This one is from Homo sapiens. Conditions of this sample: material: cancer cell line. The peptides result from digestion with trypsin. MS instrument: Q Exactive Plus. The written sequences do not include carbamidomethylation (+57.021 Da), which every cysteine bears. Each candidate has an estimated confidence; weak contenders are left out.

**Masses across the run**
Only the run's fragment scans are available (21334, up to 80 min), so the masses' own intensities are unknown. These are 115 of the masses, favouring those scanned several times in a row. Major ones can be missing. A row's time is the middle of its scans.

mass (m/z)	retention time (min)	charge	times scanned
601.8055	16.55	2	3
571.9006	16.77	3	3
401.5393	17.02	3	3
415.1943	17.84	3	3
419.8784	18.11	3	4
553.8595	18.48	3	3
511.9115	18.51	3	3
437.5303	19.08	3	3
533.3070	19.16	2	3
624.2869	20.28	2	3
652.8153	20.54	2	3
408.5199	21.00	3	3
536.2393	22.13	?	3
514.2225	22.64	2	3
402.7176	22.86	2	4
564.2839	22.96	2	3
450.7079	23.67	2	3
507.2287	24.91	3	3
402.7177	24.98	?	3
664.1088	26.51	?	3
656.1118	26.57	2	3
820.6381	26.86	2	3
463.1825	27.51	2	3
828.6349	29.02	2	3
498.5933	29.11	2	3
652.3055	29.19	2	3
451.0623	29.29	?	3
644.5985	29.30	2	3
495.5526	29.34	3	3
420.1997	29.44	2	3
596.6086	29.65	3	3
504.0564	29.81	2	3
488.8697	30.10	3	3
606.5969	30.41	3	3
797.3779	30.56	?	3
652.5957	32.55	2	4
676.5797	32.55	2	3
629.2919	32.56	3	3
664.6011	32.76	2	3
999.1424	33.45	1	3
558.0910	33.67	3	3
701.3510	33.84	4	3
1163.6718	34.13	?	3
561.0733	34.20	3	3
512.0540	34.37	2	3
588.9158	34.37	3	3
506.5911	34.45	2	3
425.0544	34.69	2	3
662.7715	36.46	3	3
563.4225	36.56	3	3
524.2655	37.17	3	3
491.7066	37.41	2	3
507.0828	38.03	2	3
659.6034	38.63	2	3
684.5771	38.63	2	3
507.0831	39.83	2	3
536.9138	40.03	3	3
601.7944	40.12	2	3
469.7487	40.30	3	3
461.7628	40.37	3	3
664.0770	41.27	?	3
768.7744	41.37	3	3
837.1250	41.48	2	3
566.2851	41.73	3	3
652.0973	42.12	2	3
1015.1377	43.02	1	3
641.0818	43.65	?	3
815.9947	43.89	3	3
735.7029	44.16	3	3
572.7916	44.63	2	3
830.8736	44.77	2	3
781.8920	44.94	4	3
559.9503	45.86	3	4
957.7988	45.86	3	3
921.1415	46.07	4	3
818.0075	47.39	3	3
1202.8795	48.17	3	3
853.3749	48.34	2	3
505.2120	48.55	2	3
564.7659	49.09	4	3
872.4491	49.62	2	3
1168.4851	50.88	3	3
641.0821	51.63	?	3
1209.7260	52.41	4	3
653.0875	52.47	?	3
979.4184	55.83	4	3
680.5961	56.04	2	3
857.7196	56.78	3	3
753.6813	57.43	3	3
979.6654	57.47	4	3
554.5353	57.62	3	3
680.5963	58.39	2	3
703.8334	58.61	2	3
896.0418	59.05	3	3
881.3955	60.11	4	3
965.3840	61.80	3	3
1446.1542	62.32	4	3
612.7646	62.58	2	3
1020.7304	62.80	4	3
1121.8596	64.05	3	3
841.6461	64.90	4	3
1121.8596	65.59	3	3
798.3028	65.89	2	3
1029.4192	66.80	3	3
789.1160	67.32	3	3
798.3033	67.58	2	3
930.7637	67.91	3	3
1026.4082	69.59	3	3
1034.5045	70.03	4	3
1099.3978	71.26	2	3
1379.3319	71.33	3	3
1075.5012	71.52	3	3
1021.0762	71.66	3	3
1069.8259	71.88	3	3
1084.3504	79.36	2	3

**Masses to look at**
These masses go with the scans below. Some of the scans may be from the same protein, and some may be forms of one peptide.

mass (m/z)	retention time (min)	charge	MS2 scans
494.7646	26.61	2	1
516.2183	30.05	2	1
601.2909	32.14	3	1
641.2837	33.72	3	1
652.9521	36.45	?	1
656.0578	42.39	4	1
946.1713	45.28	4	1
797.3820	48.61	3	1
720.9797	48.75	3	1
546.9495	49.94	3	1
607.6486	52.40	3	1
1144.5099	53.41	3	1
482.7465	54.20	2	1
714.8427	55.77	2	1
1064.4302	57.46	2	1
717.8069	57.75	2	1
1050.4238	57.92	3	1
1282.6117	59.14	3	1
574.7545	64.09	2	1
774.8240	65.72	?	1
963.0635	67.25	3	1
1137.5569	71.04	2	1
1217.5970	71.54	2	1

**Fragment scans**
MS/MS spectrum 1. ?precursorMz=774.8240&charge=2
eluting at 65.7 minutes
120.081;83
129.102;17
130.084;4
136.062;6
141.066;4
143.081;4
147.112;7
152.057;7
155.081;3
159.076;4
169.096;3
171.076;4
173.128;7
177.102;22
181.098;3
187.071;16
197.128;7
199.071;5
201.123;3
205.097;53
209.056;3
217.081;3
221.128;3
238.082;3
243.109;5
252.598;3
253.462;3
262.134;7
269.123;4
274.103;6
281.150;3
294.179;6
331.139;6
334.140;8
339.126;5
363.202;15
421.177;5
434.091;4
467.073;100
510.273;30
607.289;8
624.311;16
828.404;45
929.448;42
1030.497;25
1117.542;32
Call: FGESTTGFNFS[Phospho]FK (confidence 0.99)
Identified fragments:
- imm(F), 120.081
- y1-H2O, 129.102
- y1-NH3, 130.084
- internal TG-H2O, 141.066
- y1, 147.112
- internal TG, 159.076
- a2, 177.102
- internal GE, 187.071
- internal ES-H2O, 199.071
- b2, 205.097
- internal ES, 217.081
- internal GES, 274.103
- y2, 294.179
- b3, 334.140
- y3-H3PO4, 363.202
- b4, 421.177
- y4-H3PO4, 510.273
- y5-H3PO4, 624.311
- y7-H3PO4, 828.404
- y8-H3PO4, 929.448
- y9-H3PO4, 1030.497
- y10-H3PO4, 1117.542

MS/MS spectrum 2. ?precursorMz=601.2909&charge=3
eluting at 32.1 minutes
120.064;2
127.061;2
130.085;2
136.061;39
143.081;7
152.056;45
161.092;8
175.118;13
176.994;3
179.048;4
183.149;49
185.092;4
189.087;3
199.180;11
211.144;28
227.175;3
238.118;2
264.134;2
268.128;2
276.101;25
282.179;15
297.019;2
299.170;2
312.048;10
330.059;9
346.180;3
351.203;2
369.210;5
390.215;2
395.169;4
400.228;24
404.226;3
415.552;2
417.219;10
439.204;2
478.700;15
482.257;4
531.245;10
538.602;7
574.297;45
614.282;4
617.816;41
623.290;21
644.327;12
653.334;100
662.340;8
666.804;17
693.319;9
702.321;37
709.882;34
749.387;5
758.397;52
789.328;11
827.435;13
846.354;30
Call: STPLASPSPSPGRS[Phospho]PQR (confidence 0.98)
Identified fragments:
- a2, 161.092
- y1, 175.118
- internal PL-CO, 183.149
- internal SP, 185.092
- b2, 189.087
- internal PL, 211.144
- b3-H2O, 268.128
- internal PLA, 282.179
- internal PLAS, 369.210
- y7-H3PO4 2+, 390.215
- y3, 400.228
- y7 2+, 439.204
- y9-H3PO4 2+, 482.257
- y9 2+, 531.245
- y11-H3PO4 2+, 574.297
- y11-H2O 2+, 614.282
- y12-H3PO4 2+, 617.816
- y11 2+, 623.290
- y13-H3PO4 2+, 653.334
- y12 2+, 666.804
- y13 2+, 702.321
- y14-H3PO4 2+, 709.882
- y15-H3PO4 2+, 758.397

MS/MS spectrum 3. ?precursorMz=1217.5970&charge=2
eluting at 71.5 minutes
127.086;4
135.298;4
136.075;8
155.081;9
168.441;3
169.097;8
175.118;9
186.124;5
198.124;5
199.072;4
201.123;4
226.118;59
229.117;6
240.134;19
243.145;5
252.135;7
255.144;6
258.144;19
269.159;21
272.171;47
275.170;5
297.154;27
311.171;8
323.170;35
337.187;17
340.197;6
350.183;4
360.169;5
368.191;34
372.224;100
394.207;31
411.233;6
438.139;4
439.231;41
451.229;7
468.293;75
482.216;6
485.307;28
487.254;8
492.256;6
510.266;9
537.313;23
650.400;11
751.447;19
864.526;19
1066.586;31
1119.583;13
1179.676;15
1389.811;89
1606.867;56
Call: GPAAAAAGYGCPLLSDLTLS[Phospho]PVPR (confidence 0.99)
Identified fragments:
- a2, 127.086
- imm(Y), 136.075
- b2, 155.081
- internal PA, 169.097
- y1, 175.118
- a3, 198.124
- internal LS, 201.123
- b3, 226.118
- internal DL, 229.117
- internal PAA, 240.134
- y2-NH3, 255.144
- a4, 269.159
- y2, 272.171
- b4, 297.154
- internal PAAA, 311.171
- a5, 340.197
- b5-H2O, 350.183
- b5, 368.191
- a6, 411.233
- b6, 439.231
- y4, 468.293
- b7-H2O, 492.256
- b7, 510.266
- y5-H3PO4, 537.313
- y6-H3PO4, 650.400
- y7-H3PO4, 751.447
- y8-H3PO4, 864.526
- y10-H3PO4, 1066.586
- y11-H3PO4, 1179.676
- y13-H3PO4, 1389.811
- y15-H3PO4, 1606.867

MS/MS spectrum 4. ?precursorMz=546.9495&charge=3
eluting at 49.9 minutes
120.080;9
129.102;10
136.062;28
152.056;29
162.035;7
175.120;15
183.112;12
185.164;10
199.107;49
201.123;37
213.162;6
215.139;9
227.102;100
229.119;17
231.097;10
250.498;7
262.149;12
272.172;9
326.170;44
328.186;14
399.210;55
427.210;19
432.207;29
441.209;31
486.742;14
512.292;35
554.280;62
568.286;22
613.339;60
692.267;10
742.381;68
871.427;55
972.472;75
Call: no peptide assigned

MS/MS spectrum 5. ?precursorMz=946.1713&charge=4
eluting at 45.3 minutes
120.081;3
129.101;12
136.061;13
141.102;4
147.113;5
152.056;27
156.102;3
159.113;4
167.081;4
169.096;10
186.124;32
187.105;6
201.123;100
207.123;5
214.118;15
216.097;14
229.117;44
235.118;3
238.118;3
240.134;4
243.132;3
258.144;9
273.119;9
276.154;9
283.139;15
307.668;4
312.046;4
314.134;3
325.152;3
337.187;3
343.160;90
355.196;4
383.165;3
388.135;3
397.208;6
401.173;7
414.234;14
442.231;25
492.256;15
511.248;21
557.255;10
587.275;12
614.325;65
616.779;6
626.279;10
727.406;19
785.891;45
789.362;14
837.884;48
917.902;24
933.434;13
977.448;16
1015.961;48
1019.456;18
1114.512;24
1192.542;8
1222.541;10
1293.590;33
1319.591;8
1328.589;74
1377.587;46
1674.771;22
Call: DINVSVGSQQPDTKDS[Phospho]PVCPHFTTNGNENSSIEK (confidence 0.80) or DINVSVGSQQPDT[Phospho]KDSPVCPHFTTNGNENSSIEK (confidence 0.10)
Too few site-determining ions to place the modification firmly.
Identified fragments, assuming the first:
- imm(F), 120.081
- y1-H2O, 129.101
- y1, 147.113
- internal NV-CO, 186.124
- a2, 201.123
- internal PH-CO, 207.123
- internal NV, 214.118
- internal SQ, 216.097
- b2, 229.117
- internal PH, 235.118
- internal IE, 243.132
- y2-H2O, 258.144
- internal GSQ, 273.119
- y2, 276.154
- internal PDT, 314.134
- b3-H2O, 325.152
- b3, 343.160
- a4, 414.234
- b4, 442.231
- b5-H2O, 511.248
- internal PDTKD, 557.255
- y14 2+, 789.362
- y15 2+, 837.884
- y16 2+, 917.902
- y9, 977.448
- y18 2+, 1015.961
- y11, 1192.542
- y12, 1293.590
- y24-H3PO4 2+, 1328.589
- y24 2+, 1377.587
- y15, 1674.771

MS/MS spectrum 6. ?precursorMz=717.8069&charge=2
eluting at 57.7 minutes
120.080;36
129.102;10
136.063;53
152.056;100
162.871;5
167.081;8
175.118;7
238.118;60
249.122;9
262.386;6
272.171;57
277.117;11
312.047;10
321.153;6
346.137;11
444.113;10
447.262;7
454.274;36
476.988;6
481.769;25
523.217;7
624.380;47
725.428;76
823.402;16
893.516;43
Call: FES[Phospho]PATGILS[Phospho]PR (confidence 0.99)
Identified fragments:
- imm(F), 120.080
- y1, 175.118
- a2, 249.122
- y2, 272.171
- b2, 277.117
- b3-H3PO4, 346.137
- b3, 444.113
- y9-H3PO4 2+, 447.262
- y4-H3PO4, 454.274
- y6-H3PO4, 624.380
- y7-H3PO4, 725.428
- y7, 823.402
- y9-H3PO4, 893.516

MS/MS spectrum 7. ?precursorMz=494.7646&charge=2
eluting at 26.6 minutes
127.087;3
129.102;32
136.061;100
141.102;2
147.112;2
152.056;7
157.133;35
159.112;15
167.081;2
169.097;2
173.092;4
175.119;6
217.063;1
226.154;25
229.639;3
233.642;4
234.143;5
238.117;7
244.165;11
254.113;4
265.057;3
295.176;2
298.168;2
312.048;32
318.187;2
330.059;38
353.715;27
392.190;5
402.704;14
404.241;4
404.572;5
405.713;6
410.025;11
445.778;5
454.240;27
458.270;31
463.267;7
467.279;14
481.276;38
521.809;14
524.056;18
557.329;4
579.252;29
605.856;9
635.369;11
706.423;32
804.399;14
Call: no peptide assigned

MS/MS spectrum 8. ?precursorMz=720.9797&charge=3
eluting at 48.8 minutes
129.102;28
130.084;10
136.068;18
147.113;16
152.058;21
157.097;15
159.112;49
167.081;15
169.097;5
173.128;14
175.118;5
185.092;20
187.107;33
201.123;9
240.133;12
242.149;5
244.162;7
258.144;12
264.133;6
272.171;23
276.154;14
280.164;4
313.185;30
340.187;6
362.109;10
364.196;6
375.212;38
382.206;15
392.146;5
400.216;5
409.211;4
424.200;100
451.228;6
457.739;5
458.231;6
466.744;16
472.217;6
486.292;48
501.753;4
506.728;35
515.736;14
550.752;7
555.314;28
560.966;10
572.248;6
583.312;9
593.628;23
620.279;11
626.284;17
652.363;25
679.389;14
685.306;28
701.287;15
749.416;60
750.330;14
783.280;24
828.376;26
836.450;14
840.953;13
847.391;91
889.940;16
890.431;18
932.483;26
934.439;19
Call: VSPSKS[Phospho]PSLS[Phospho]PSPPS[Phospho]PLEK (confidence 0.60) or VSPSKSPS[Phospho]LS[Phospho]PSPPS[Phospho]PLEK (confidence 0.15) or VS[Phospho]PSKSPSLS[Phospho]PSPPS[Phospho]PLEK (confidence 0.10) or VSPS[Phospho]KSPSLS[Phospho]PSPPS[Phospho]PLEK (confidence 0.10)
Too few site-determining ions to place the modification firmly.
Identified fragments, assuming the first:
- y1-H2O, 129.102
- y1-NH3, 130.084
- y1, 147.113
- internal SP-CO, 157.097
- a2, 159.112
- internal SP-H2O, 167.081
- b2-H2O, 169.097
- internal SL-CO, 173.128
- internal SP, 185.092
- b2, 187.107
- internal SL, 201.123
- y2-H2O, 258.144
- y2, 276.154
- internal PSK, 313.185
- internal PLE, 340.187
- internal PPS[Phospho], 362.109
- y7-H3PO4 2+, 375.212
- internal SPSK, 400.216
- y7 2+, 424.200
- y4, 486.292
- y10-H3PO4 2+, 550.752
- y5-H3PO4, 555.314
- internal PPS[Phospho]PL, 572.248
- y6-H3PO4, 652.363
- internal PPS[Phospho]PLE, 701.287
- y7-H3PO4, 749.416
- y8-H3PO4, 836.450
- y7, 847.391

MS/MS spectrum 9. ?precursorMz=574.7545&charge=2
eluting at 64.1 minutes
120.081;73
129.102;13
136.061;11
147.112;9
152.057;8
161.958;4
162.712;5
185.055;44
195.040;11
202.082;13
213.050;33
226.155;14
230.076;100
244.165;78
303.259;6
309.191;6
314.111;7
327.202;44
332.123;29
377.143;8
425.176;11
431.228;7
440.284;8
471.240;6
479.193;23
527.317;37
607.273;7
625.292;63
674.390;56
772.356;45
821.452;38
Call: DNFFSLT[Phospho]PK (confidence 0.99)
Identified fragments:
- imm(F), 120.081
- y1-H2O, 129.102
- y1, 147.112
- a2, 202.082
- b2-NH3, 213.050
- y2-H2O, 226.155
- b2, 230.076
- y2, 244.165
- y3-H3PO4, 327.202
- b3, 377.143
- y3, 425.176
- y4-H3PO4, 440.284
- y5-H3PO4, 527.317
- y5-H2O, 607.273
- y5, 625.292
- y6-H3PO4, 674.390
- y6, 772.356
- y7-H3PO4, 821.452

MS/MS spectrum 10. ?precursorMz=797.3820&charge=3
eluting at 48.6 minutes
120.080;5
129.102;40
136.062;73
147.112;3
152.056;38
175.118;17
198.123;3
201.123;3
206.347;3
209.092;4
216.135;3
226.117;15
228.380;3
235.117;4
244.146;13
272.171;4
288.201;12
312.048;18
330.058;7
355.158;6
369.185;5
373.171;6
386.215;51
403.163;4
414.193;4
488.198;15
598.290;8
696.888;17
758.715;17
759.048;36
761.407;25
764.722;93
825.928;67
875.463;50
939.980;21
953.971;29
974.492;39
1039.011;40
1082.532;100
Call: KSES[Phospho]EVEEAAAIIAQRPDNPR (confidence 0.99)
Identified fragments:
- y1, 175.118
- b2-H2O, 198.123
- b2, 216.135
- y2, 272.171
- y3-NH3, 369.185
- y3, 386.215
- b4-H3PO4, 414.193
- y5, 598.290
- y13 2+, 696.888
- y14 2+, 761.407
- prec-H3PO4 3+, 764.722
- y15 2+, 825.928
- y16 2+, 875.463
- y17 2+, 939.980
- b18-H3PO4 2+, 953.971
- y18-H3PO4 2+, 974.492
- y19-H3PO4 2+, 1039.011
- y20-H3PO4 2+, 1082.532

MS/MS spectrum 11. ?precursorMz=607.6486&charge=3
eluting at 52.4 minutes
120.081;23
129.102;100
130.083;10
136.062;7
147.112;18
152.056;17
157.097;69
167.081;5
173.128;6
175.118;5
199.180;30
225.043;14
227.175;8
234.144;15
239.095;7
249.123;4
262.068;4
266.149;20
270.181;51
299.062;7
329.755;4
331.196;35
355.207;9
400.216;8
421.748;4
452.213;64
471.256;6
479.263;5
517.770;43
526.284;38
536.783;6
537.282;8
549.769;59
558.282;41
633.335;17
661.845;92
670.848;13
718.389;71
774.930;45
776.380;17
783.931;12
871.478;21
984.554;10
Call: none found

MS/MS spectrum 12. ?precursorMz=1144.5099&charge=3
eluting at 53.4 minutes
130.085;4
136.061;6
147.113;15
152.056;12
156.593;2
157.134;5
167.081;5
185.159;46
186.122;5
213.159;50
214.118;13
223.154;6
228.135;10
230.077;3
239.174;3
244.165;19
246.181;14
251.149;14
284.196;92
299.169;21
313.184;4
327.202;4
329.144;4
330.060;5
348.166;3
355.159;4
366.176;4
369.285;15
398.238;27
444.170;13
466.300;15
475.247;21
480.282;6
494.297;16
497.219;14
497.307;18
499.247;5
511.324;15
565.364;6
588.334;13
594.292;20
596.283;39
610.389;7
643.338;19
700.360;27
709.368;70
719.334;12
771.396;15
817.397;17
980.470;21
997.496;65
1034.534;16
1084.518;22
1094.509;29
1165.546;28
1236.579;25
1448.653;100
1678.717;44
Call: HLDMVLPEVASSCGPSTS[Phospho]PSNTSPEAGPSSQPK (confidence 0.35) or HLDMVLPEVAS[Phospho]SCGPSTSPSNTSPEAGPSSQPK (confidence 0.15) or HLDMVLPEVASSCGPSTSPS[Phospho]NTSPEAGPSSQPK (confidence 0.10) or HLDMVLPEVASS[Phospho]CGPSTSPSNTSPEAGPSSQPK (confidence 0.10)
Too few site-determining ions to place the modification firmly.
Identified fragments, assuming the first:
- y1-NH3, 130.085
- y1, 147.113
- a2, 223.154
- y2, 244.165
- b2, 251.149
- internal GPSS, 329.144
- b3-H2O, 348.166
- internal PEAG, 355.159
- b3, 366.176
- b4, 497.219
- y10 2+, 499.247
- b5, 596.283
- y6, 643.338
- y7, 700.360
- b6, 709.368
- y8, 771.396
- y10-NH3, 980.470
- y10, 997.496
- b9, 1034.534
- y11, 1084.518

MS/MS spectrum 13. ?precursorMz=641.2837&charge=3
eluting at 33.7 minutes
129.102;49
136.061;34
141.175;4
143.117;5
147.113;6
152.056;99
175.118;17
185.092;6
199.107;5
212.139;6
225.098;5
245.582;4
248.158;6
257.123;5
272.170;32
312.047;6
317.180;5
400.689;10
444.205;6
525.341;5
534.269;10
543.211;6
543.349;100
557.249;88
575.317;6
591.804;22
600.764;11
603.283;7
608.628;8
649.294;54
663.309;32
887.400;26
Call: KTS[Phospho]IDPSPESHEVMER (confidence 0.65) or KT[Phospho]SIDPSPESHEVMER (confidence 0.35)
Too few site-determining ions to place the modification firmly.
Identified fragments, assuming the first:
- y1, 175.118
- b2-H2O, 212.139
- y6 2+, 400.689
- y7 2+, 444.205
- y4, 534.269
- y9 2+, 557.249
- y10 2+, 600.764
- prec-H3PO4 3+, 608.628
- y11 2+, 649.294
- y5, 663.309
- y7, 887.400

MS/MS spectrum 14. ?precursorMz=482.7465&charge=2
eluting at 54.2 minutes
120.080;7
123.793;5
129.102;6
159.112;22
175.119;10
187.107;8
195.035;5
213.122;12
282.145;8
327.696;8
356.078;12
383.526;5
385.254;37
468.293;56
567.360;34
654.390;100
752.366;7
Call: [Acetyl]-AVSVT[Phospho]PIR (confidence 0.99)
Identified fragments:
- internal VS-CO, 159.112
- y1, 175.119
- internal VS, 187.107
- b2, 213.122
- b3-H2O, 282.145
- y6-H3PO4 2+, 327.696
- y3, 385.254
- y4-H3PO4, 468.293
- y5-H3PO4, 567.360
- y6-H3PO4, 654.390
- y6, 752.366

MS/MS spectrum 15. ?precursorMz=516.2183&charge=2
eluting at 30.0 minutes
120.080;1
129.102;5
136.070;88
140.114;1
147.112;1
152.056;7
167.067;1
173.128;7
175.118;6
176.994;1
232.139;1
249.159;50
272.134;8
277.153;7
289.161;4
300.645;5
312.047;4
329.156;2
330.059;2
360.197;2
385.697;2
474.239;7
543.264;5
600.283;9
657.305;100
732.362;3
Call: YLGGS[Phospho]GGAGGR (confidence 0.99)
Identified fragments:
- y1, 175.118
- y2, 232.139
- a2, 249.159
- y3-NH3, 272.134
- b2, 277.153
- y3, 289.161
- y8-H3PO4 2+, 300.645
- y9-H3PO4 2+, 329.156
- y4, 360.197
- y10-H3PO4 2+, 385.697
- y6, 474.239
- y7-H3PO4, 543.264
- y8-H3PO4, 600.283
- y9-H3PO4, 657.305

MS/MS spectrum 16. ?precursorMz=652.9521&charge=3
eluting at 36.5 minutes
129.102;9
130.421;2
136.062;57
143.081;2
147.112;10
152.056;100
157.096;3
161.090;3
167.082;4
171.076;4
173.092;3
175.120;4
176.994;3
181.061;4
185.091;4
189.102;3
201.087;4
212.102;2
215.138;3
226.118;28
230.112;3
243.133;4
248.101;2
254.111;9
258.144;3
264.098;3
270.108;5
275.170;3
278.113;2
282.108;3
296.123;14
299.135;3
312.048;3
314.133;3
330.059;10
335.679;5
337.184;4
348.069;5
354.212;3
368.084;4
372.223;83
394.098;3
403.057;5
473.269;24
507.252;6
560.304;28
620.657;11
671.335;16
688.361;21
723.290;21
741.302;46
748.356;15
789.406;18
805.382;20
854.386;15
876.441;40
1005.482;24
Call: AES[Phospho]PESSAIESTQSTPQK (confidence 0.90)
Identified fragments:
- y1-H2O, 129.102
- y1, 147.112
- a2, 173.092
- b2, 201.087
- internal TQ-H2O, 212.102
- internal IE-CO, 215.138
- internal PQ, 226.118
- internal TQ, 230.112
- internal IE, 243.133
- y2-NH3, 258.144
- b3-H3PO4, 270.108
- y2, 275.170
- internal PES-H2O, 296.123
- internal PES, 314.133
- y6-H2O 2+, 335.679
- y3-H2O, 354.212
- b3, 368.084
- y3, 372.223
- internal ES[Phospho]P, 394.098
- y4, 473.269
- y5, 560.304
- y6-NH3, 671.335
- y6, 688.361
- b8-H3PO4, 741.302
- y7, 789.406
- b9-H3PO4, 854.386
- y8, 876.441
- y9, 1005.482

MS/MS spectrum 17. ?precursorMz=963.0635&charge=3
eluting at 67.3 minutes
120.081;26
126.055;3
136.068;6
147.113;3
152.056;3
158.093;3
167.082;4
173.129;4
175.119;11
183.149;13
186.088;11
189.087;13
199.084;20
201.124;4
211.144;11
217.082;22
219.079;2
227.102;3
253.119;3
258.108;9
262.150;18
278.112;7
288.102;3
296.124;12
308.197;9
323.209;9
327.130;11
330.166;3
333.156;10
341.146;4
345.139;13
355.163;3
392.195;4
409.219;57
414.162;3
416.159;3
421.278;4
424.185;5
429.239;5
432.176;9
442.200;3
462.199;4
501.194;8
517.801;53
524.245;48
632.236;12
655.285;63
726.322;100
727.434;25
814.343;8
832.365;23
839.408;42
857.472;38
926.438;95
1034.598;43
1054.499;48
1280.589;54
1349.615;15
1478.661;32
Call: SEQSSMSIEFGQES[Phospho]PEQSLAMDFSR (confidence 0.99)
Identified fragments:
- imm(F), 120.081
- y1-NH3, 158.093
- internal SI-CO, 173.129
- y1, 175.119
- internal GQ, 186.088
- a2, 189.087
- internal SI, 201.124
- b2, 217.082
- internal SM, 219.079
- internal PE, 227.102
- internal EQ, 258.108
- y2, 262.150
- b3-H2O, 327.130
- internal SIE, 330.166
- internal FGQ, 333.156
- b3, 345.139
- internal PEQ, 355.163
- y3-NH3, 392.195
- y3, 409.219
- b4-H2O, 414.162
- b4, 432.176
- internal EFGQ, 462.199
- b5-H2O, 501.194
- y4, 524.245
- b6-H2O, 632.236
- y5, 655.285
- y6, 726.322
- y7, 839.408
- y8, 926.438
- y9, 1054.499
- y11, 1280.589
- y12-H3PO4, 1349.615
- y13-H3PO4, 1478.661

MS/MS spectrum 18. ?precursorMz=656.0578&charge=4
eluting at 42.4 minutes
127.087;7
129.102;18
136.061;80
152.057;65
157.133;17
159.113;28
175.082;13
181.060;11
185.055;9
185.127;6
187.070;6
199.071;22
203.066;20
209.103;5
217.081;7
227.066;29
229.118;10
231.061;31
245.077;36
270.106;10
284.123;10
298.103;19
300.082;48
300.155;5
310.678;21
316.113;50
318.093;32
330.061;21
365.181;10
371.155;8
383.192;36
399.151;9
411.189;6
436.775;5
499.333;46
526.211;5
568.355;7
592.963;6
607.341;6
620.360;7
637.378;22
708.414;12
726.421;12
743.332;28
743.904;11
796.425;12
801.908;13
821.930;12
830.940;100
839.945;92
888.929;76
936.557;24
Call: EDALDDSVSSSSVHASPLASS[Phospho]PVRK (confidence 0.80)
Identified fragments:
- y1-H2O, 129.102
- a2, 217.081
- b2-H2O, 227.066
- b2, 245.077
- b3-H2O, 298.103
- internal DDS-H2O, 300.082
- internal DAL, 300.155
- b3, 316.113
- internal DDS, 318.093
- b4-H2O, 411.189
- y4, 499.333
- b5-H2O, 526.211
- y5-H3PO4, 568.355
- y17 3+, 592.963
- y7-H3PO4, 726.421
- y16-H3PO4 2+, 796.425
- y15 2+, 801.908
- y17-H3PO4 2+, 839.945
- y17 2+, 888.929
- y9-H3PO4, 936.557

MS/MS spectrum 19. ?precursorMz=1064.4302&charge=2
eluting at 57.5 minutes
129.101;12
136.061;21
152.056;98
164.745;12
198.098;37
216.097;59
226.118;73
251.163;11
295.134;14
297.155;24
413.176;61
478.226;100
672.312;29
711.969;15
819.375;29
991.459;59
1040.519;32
Call: NTNT[Phospho]PNNWDTAFGHPQAY (confidence 0.90)
Identified fragments:
- b2, 216.097
- internal PQ, 226.118
- internal PQA, 297.155
- b4-H3PO4, 413.176
- y4, 478.226
- y6, 672.312
- y7, 819.375
- y9, 991.459

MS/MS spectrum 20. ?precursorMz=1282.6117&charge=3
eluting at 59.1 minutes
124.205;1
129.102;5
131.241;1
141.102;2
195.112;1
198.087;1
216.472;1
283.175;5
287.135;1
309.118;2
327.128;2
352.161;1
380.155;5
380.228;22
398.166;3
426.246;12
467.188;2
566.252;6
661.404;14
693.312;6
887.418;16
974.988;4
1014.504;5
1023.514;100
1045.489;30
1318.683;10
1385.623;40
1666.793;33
Call: EGGTASVATGPDS[Phospho]PSPVPLPPGKPALPGADGTPFGCPPGR (confidence 0.40) or EGGTAS[Phospho]VATGPDSPSPVPLPPGKPALPGADGTPFGCPPGR (confidence 0.10) or EGGTASVAT[Phospho]GPDSPSPVPLPPGKPALPGADGTPFGCPPGR (confidence 0.05)
Too few site-determining ions to place the modification firmly.
Identified fragments, assuming the first:
- internal PP, 195.112
- internal PGK, 283.175
- internal GGTA, 287.135
- b4-H2O, 327.128
- internal PPGK, 380.228
- b5-H2O, 398.166
- y4, 426.246
- y14 2+, 693.312
- y8, 887.418
- y20 2+, 974.988
- y21-H2O 2+, 1014.504
- y21 2+, 1023.514
- y10, 1045.489
- y27 2+, 1318.683
- y14, 1385.623
- y17, 1666.793

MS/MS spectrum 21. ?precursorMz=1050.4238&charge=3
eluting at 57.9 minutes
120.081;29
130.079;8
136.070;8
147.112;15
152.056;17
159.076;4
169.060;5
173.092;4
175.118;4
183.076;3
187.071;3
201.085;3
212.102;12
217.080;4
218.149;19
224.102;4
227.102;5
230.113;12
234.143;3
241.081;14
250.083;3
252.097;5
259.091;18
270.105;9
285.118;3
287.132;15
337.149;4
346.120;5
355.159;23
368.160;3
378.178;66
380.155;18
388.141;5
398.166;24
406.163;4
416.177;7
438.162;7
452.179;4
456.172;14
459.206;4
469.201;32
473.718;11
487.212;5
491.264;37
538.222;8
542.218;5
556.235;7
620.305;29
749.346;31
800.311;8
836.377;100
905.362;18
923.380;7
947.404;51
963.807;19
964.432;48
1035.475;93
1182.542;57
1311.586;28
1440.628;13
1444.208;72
Call: EGTQASEGYFSQS[Phospho]QEEEFAQSEELCAK (confidence 0.55) or EGTQASEGYFS[Phospho]QSQEEEFAQSEELCAK (confidence 0.40)
Too few site-determining ions to place the modification firmly.
Identified fragments, assuming the first:
- imm(F), 120.081
- y1, 147.112
- a2, 159.076
- b2-H2O, 169.060
- b2, 187.071
- internal TQ-H2O, 212.102
- internal SE, 217.080
- y2, 218.149
- internal TQ, 230.113
- internal EE-H2O, 241.081
- internal EE, 259.091
- b3-H2O, 270.105
- internal GTQ, 287.132
- internal SEE, 346.120
- internal GYF, 368.160
- y3, 378.178
- b4-H2O, 398.166
- b4, 416.177
- internal SEEL, 459.206
- b5-H2O, 469.201
- y8-H2O 2+, 473.718
- b5, 487.212
- y4, 491.264
- b6-H2O, 556.235
- y5, 620.305
- y6, 749.346
- y7, 836.377
- b9-H2O, 905.362
- b9, 923.380
- y8-NH3, 947.404
- y8, 964.432
- y9, 1035.475
- y10, 1182.542
- y11, 1311.586
- y12, 1440.628

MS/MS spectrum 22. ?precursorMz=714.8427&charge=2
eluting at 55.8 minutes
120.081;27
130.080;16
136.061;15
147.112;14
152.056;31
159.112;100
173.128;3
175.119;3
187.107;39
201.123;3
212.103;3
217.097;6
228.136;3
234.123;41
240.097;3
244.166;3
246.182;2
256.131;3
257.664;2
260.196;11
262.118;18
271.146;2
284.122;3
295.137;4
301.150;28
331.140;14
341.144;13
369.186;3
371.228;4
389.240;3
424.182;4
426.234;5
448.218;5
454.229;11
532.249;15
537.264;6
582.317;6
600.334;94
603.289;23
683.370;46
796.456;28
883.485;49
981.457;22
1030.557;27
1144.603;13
Call: SVNFSLT[Phospho]PNEIK (confidence 0.99)
Identified fragments:
- imm(F), 120.081
- y1, 147.112
- a2, 159.112
- internal SL-CO, 173.128
- b2, 187.107
- internal SL, 201.123
- internal PN, 212.103
- internal NF-CO, 234.123
- y2, 260.196
- internal NF, 262.118
- b3-NH3, 284.122
- b3, 301.150
- internal PNE, 341.144
- y3-H2O, 371.228
- y3, 389.240
- b4, 448.218
- internal PNEI, 454.229
- y5, 600.334
- y6-H3PO4, 683.370
- y7-H3PO4, 796.456
- y8-H3PO4, 883.485
- y8, 981.457
- y9-H3PO4, 1030.557
- y10-H3PO4, 1144.603

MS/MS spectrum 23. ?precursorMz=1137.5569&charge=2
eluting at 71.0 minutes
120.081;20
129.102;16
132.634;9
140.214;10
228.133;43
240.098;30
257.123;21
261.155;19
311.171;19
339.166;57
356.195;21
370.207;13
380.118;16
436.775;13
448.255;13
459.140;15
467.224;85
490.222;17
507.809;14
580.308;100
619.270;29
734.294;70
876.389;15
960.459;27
Call: QQVQLLAEMCILIDENDNK (confidence 0.90)
Identified fragments:
- y1-H2O, 129.102
- internal QV, 228.133
- b2-NH3, 240.098
- b2, 257.123
- y2, 261.155
- b3-NH3, 339.166
- b3, 356.195
- b4-NH3, 467.224
- y4, 490.222
- b5-NH3, 580.308
- y5, 619.270
- y6, 734.294
- y8, 960.459

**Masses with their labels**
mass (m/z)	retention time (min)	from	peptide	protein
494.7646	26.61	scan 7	unassigned	-
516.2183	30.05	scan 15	YLGGS[Phospho]GGAGGR	SAMD1
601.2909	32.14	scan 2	STPLASPSPSPGRS[Phospho]PQR	AHCTF1
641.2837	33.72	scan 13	KTS[Phospho]IDPSPESHEVMER (site uncertain)	SGO2
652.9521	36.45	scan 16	AES[Phospho]PESSAIESTQSTPQK	PDS5B
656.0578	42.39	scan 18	EDALDDSVSSSSVHASPLASS[Phospho]PVRK (uncertain)	RANBP2 (or a close relative), if the peptide is right
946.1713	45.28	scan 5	DINVSVGSQQPDTKDS[Phospho]PVCPHFTTNGNENSSIEK (site uncertain)	LRBA
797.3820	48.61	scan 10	KSES[Phospho]EVEEAAAIIAQRPDNPR	DBN1
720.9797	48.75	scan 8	VSPSKS[Phospho]PSLS[Phospho]PSPPS[Phospho]PLEK (site uncertain)	MAP1B
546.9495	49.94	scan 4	unassigned	-
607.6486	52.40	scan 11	unassigned	-
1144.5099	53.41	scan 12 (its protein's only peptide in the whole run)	HLDMVLPEVASSCGPSTS[Phospho]PSNTSPEAGPSSQPK (only a guess)	IP6K1, if the peptide is right (rests on one peptide)
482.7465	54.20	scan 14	[Acetyl]-AVSVT[Phospho]PIR	MBNL1
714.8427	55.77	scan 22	SVNFSLT[Phospho]PNEIK	MAP1B
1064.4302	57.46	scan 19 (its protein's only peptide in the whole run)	NTNT[Phospho]PNNWDTAFGHPQAY	SNX9 (rests on one peptide)
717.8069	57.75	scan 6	FES[Phospho]PATGILS[Phospho]PR	RANBP2
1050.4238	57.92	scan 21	EGTQASEGYFSQS[Phospho]QEEEFAQSEELCAK (site uncertain)	DBN1
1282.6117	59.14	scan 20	EGGTASVATGPDS[Phospho]PSPVPLPPGKPALPGADGTPFGCPPGR (only a guess)	SAMD1, if the peptide is right
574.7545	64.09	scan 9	DNFFSLT[Phospho]PK	SGO2
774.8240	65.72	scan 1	FGESTTGFNFS[Phospho]FK	RANBP2
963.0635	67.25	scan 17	SEQSSMSIEFGQES[Phospho]PEQSLAMDFSR	MAP1B
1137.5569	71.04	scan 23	QQVQLLAEMCILIDENDNK	IDI1
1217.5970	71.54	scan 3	GPAAAAAGYGCPLLSDLTLS[Phospho]PVPR	AHDC1

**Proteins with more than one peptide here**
- Scans 1 and 6: 2 peptides of E3 SUMO-protein ligase RanBP2 (RANBP2, P49792). These scans cover residues 946-957 and 2260-2272 of its 3224 residues. Scan 18 may belong here too.
- Scans 8, 17 and 22: 3 peptides of Microtubule-associated protein 1B (MAP1B, P46821). These scans cover residues 1251-1269, 1276-1287 and 1640-1664 of its 2468 residues.
- Scans 9 and 13: 2 peptides of Shugoshin 2 (SGO2, Q562F6). These scans cover residues 839-847 and 1083-1098 of its 1265 residues.
- Scans 10 and 21: 2 peptides of Drebrin (DBN1, Q16643). These scans cover residues 271-291 and 589-615 of its 649 residues.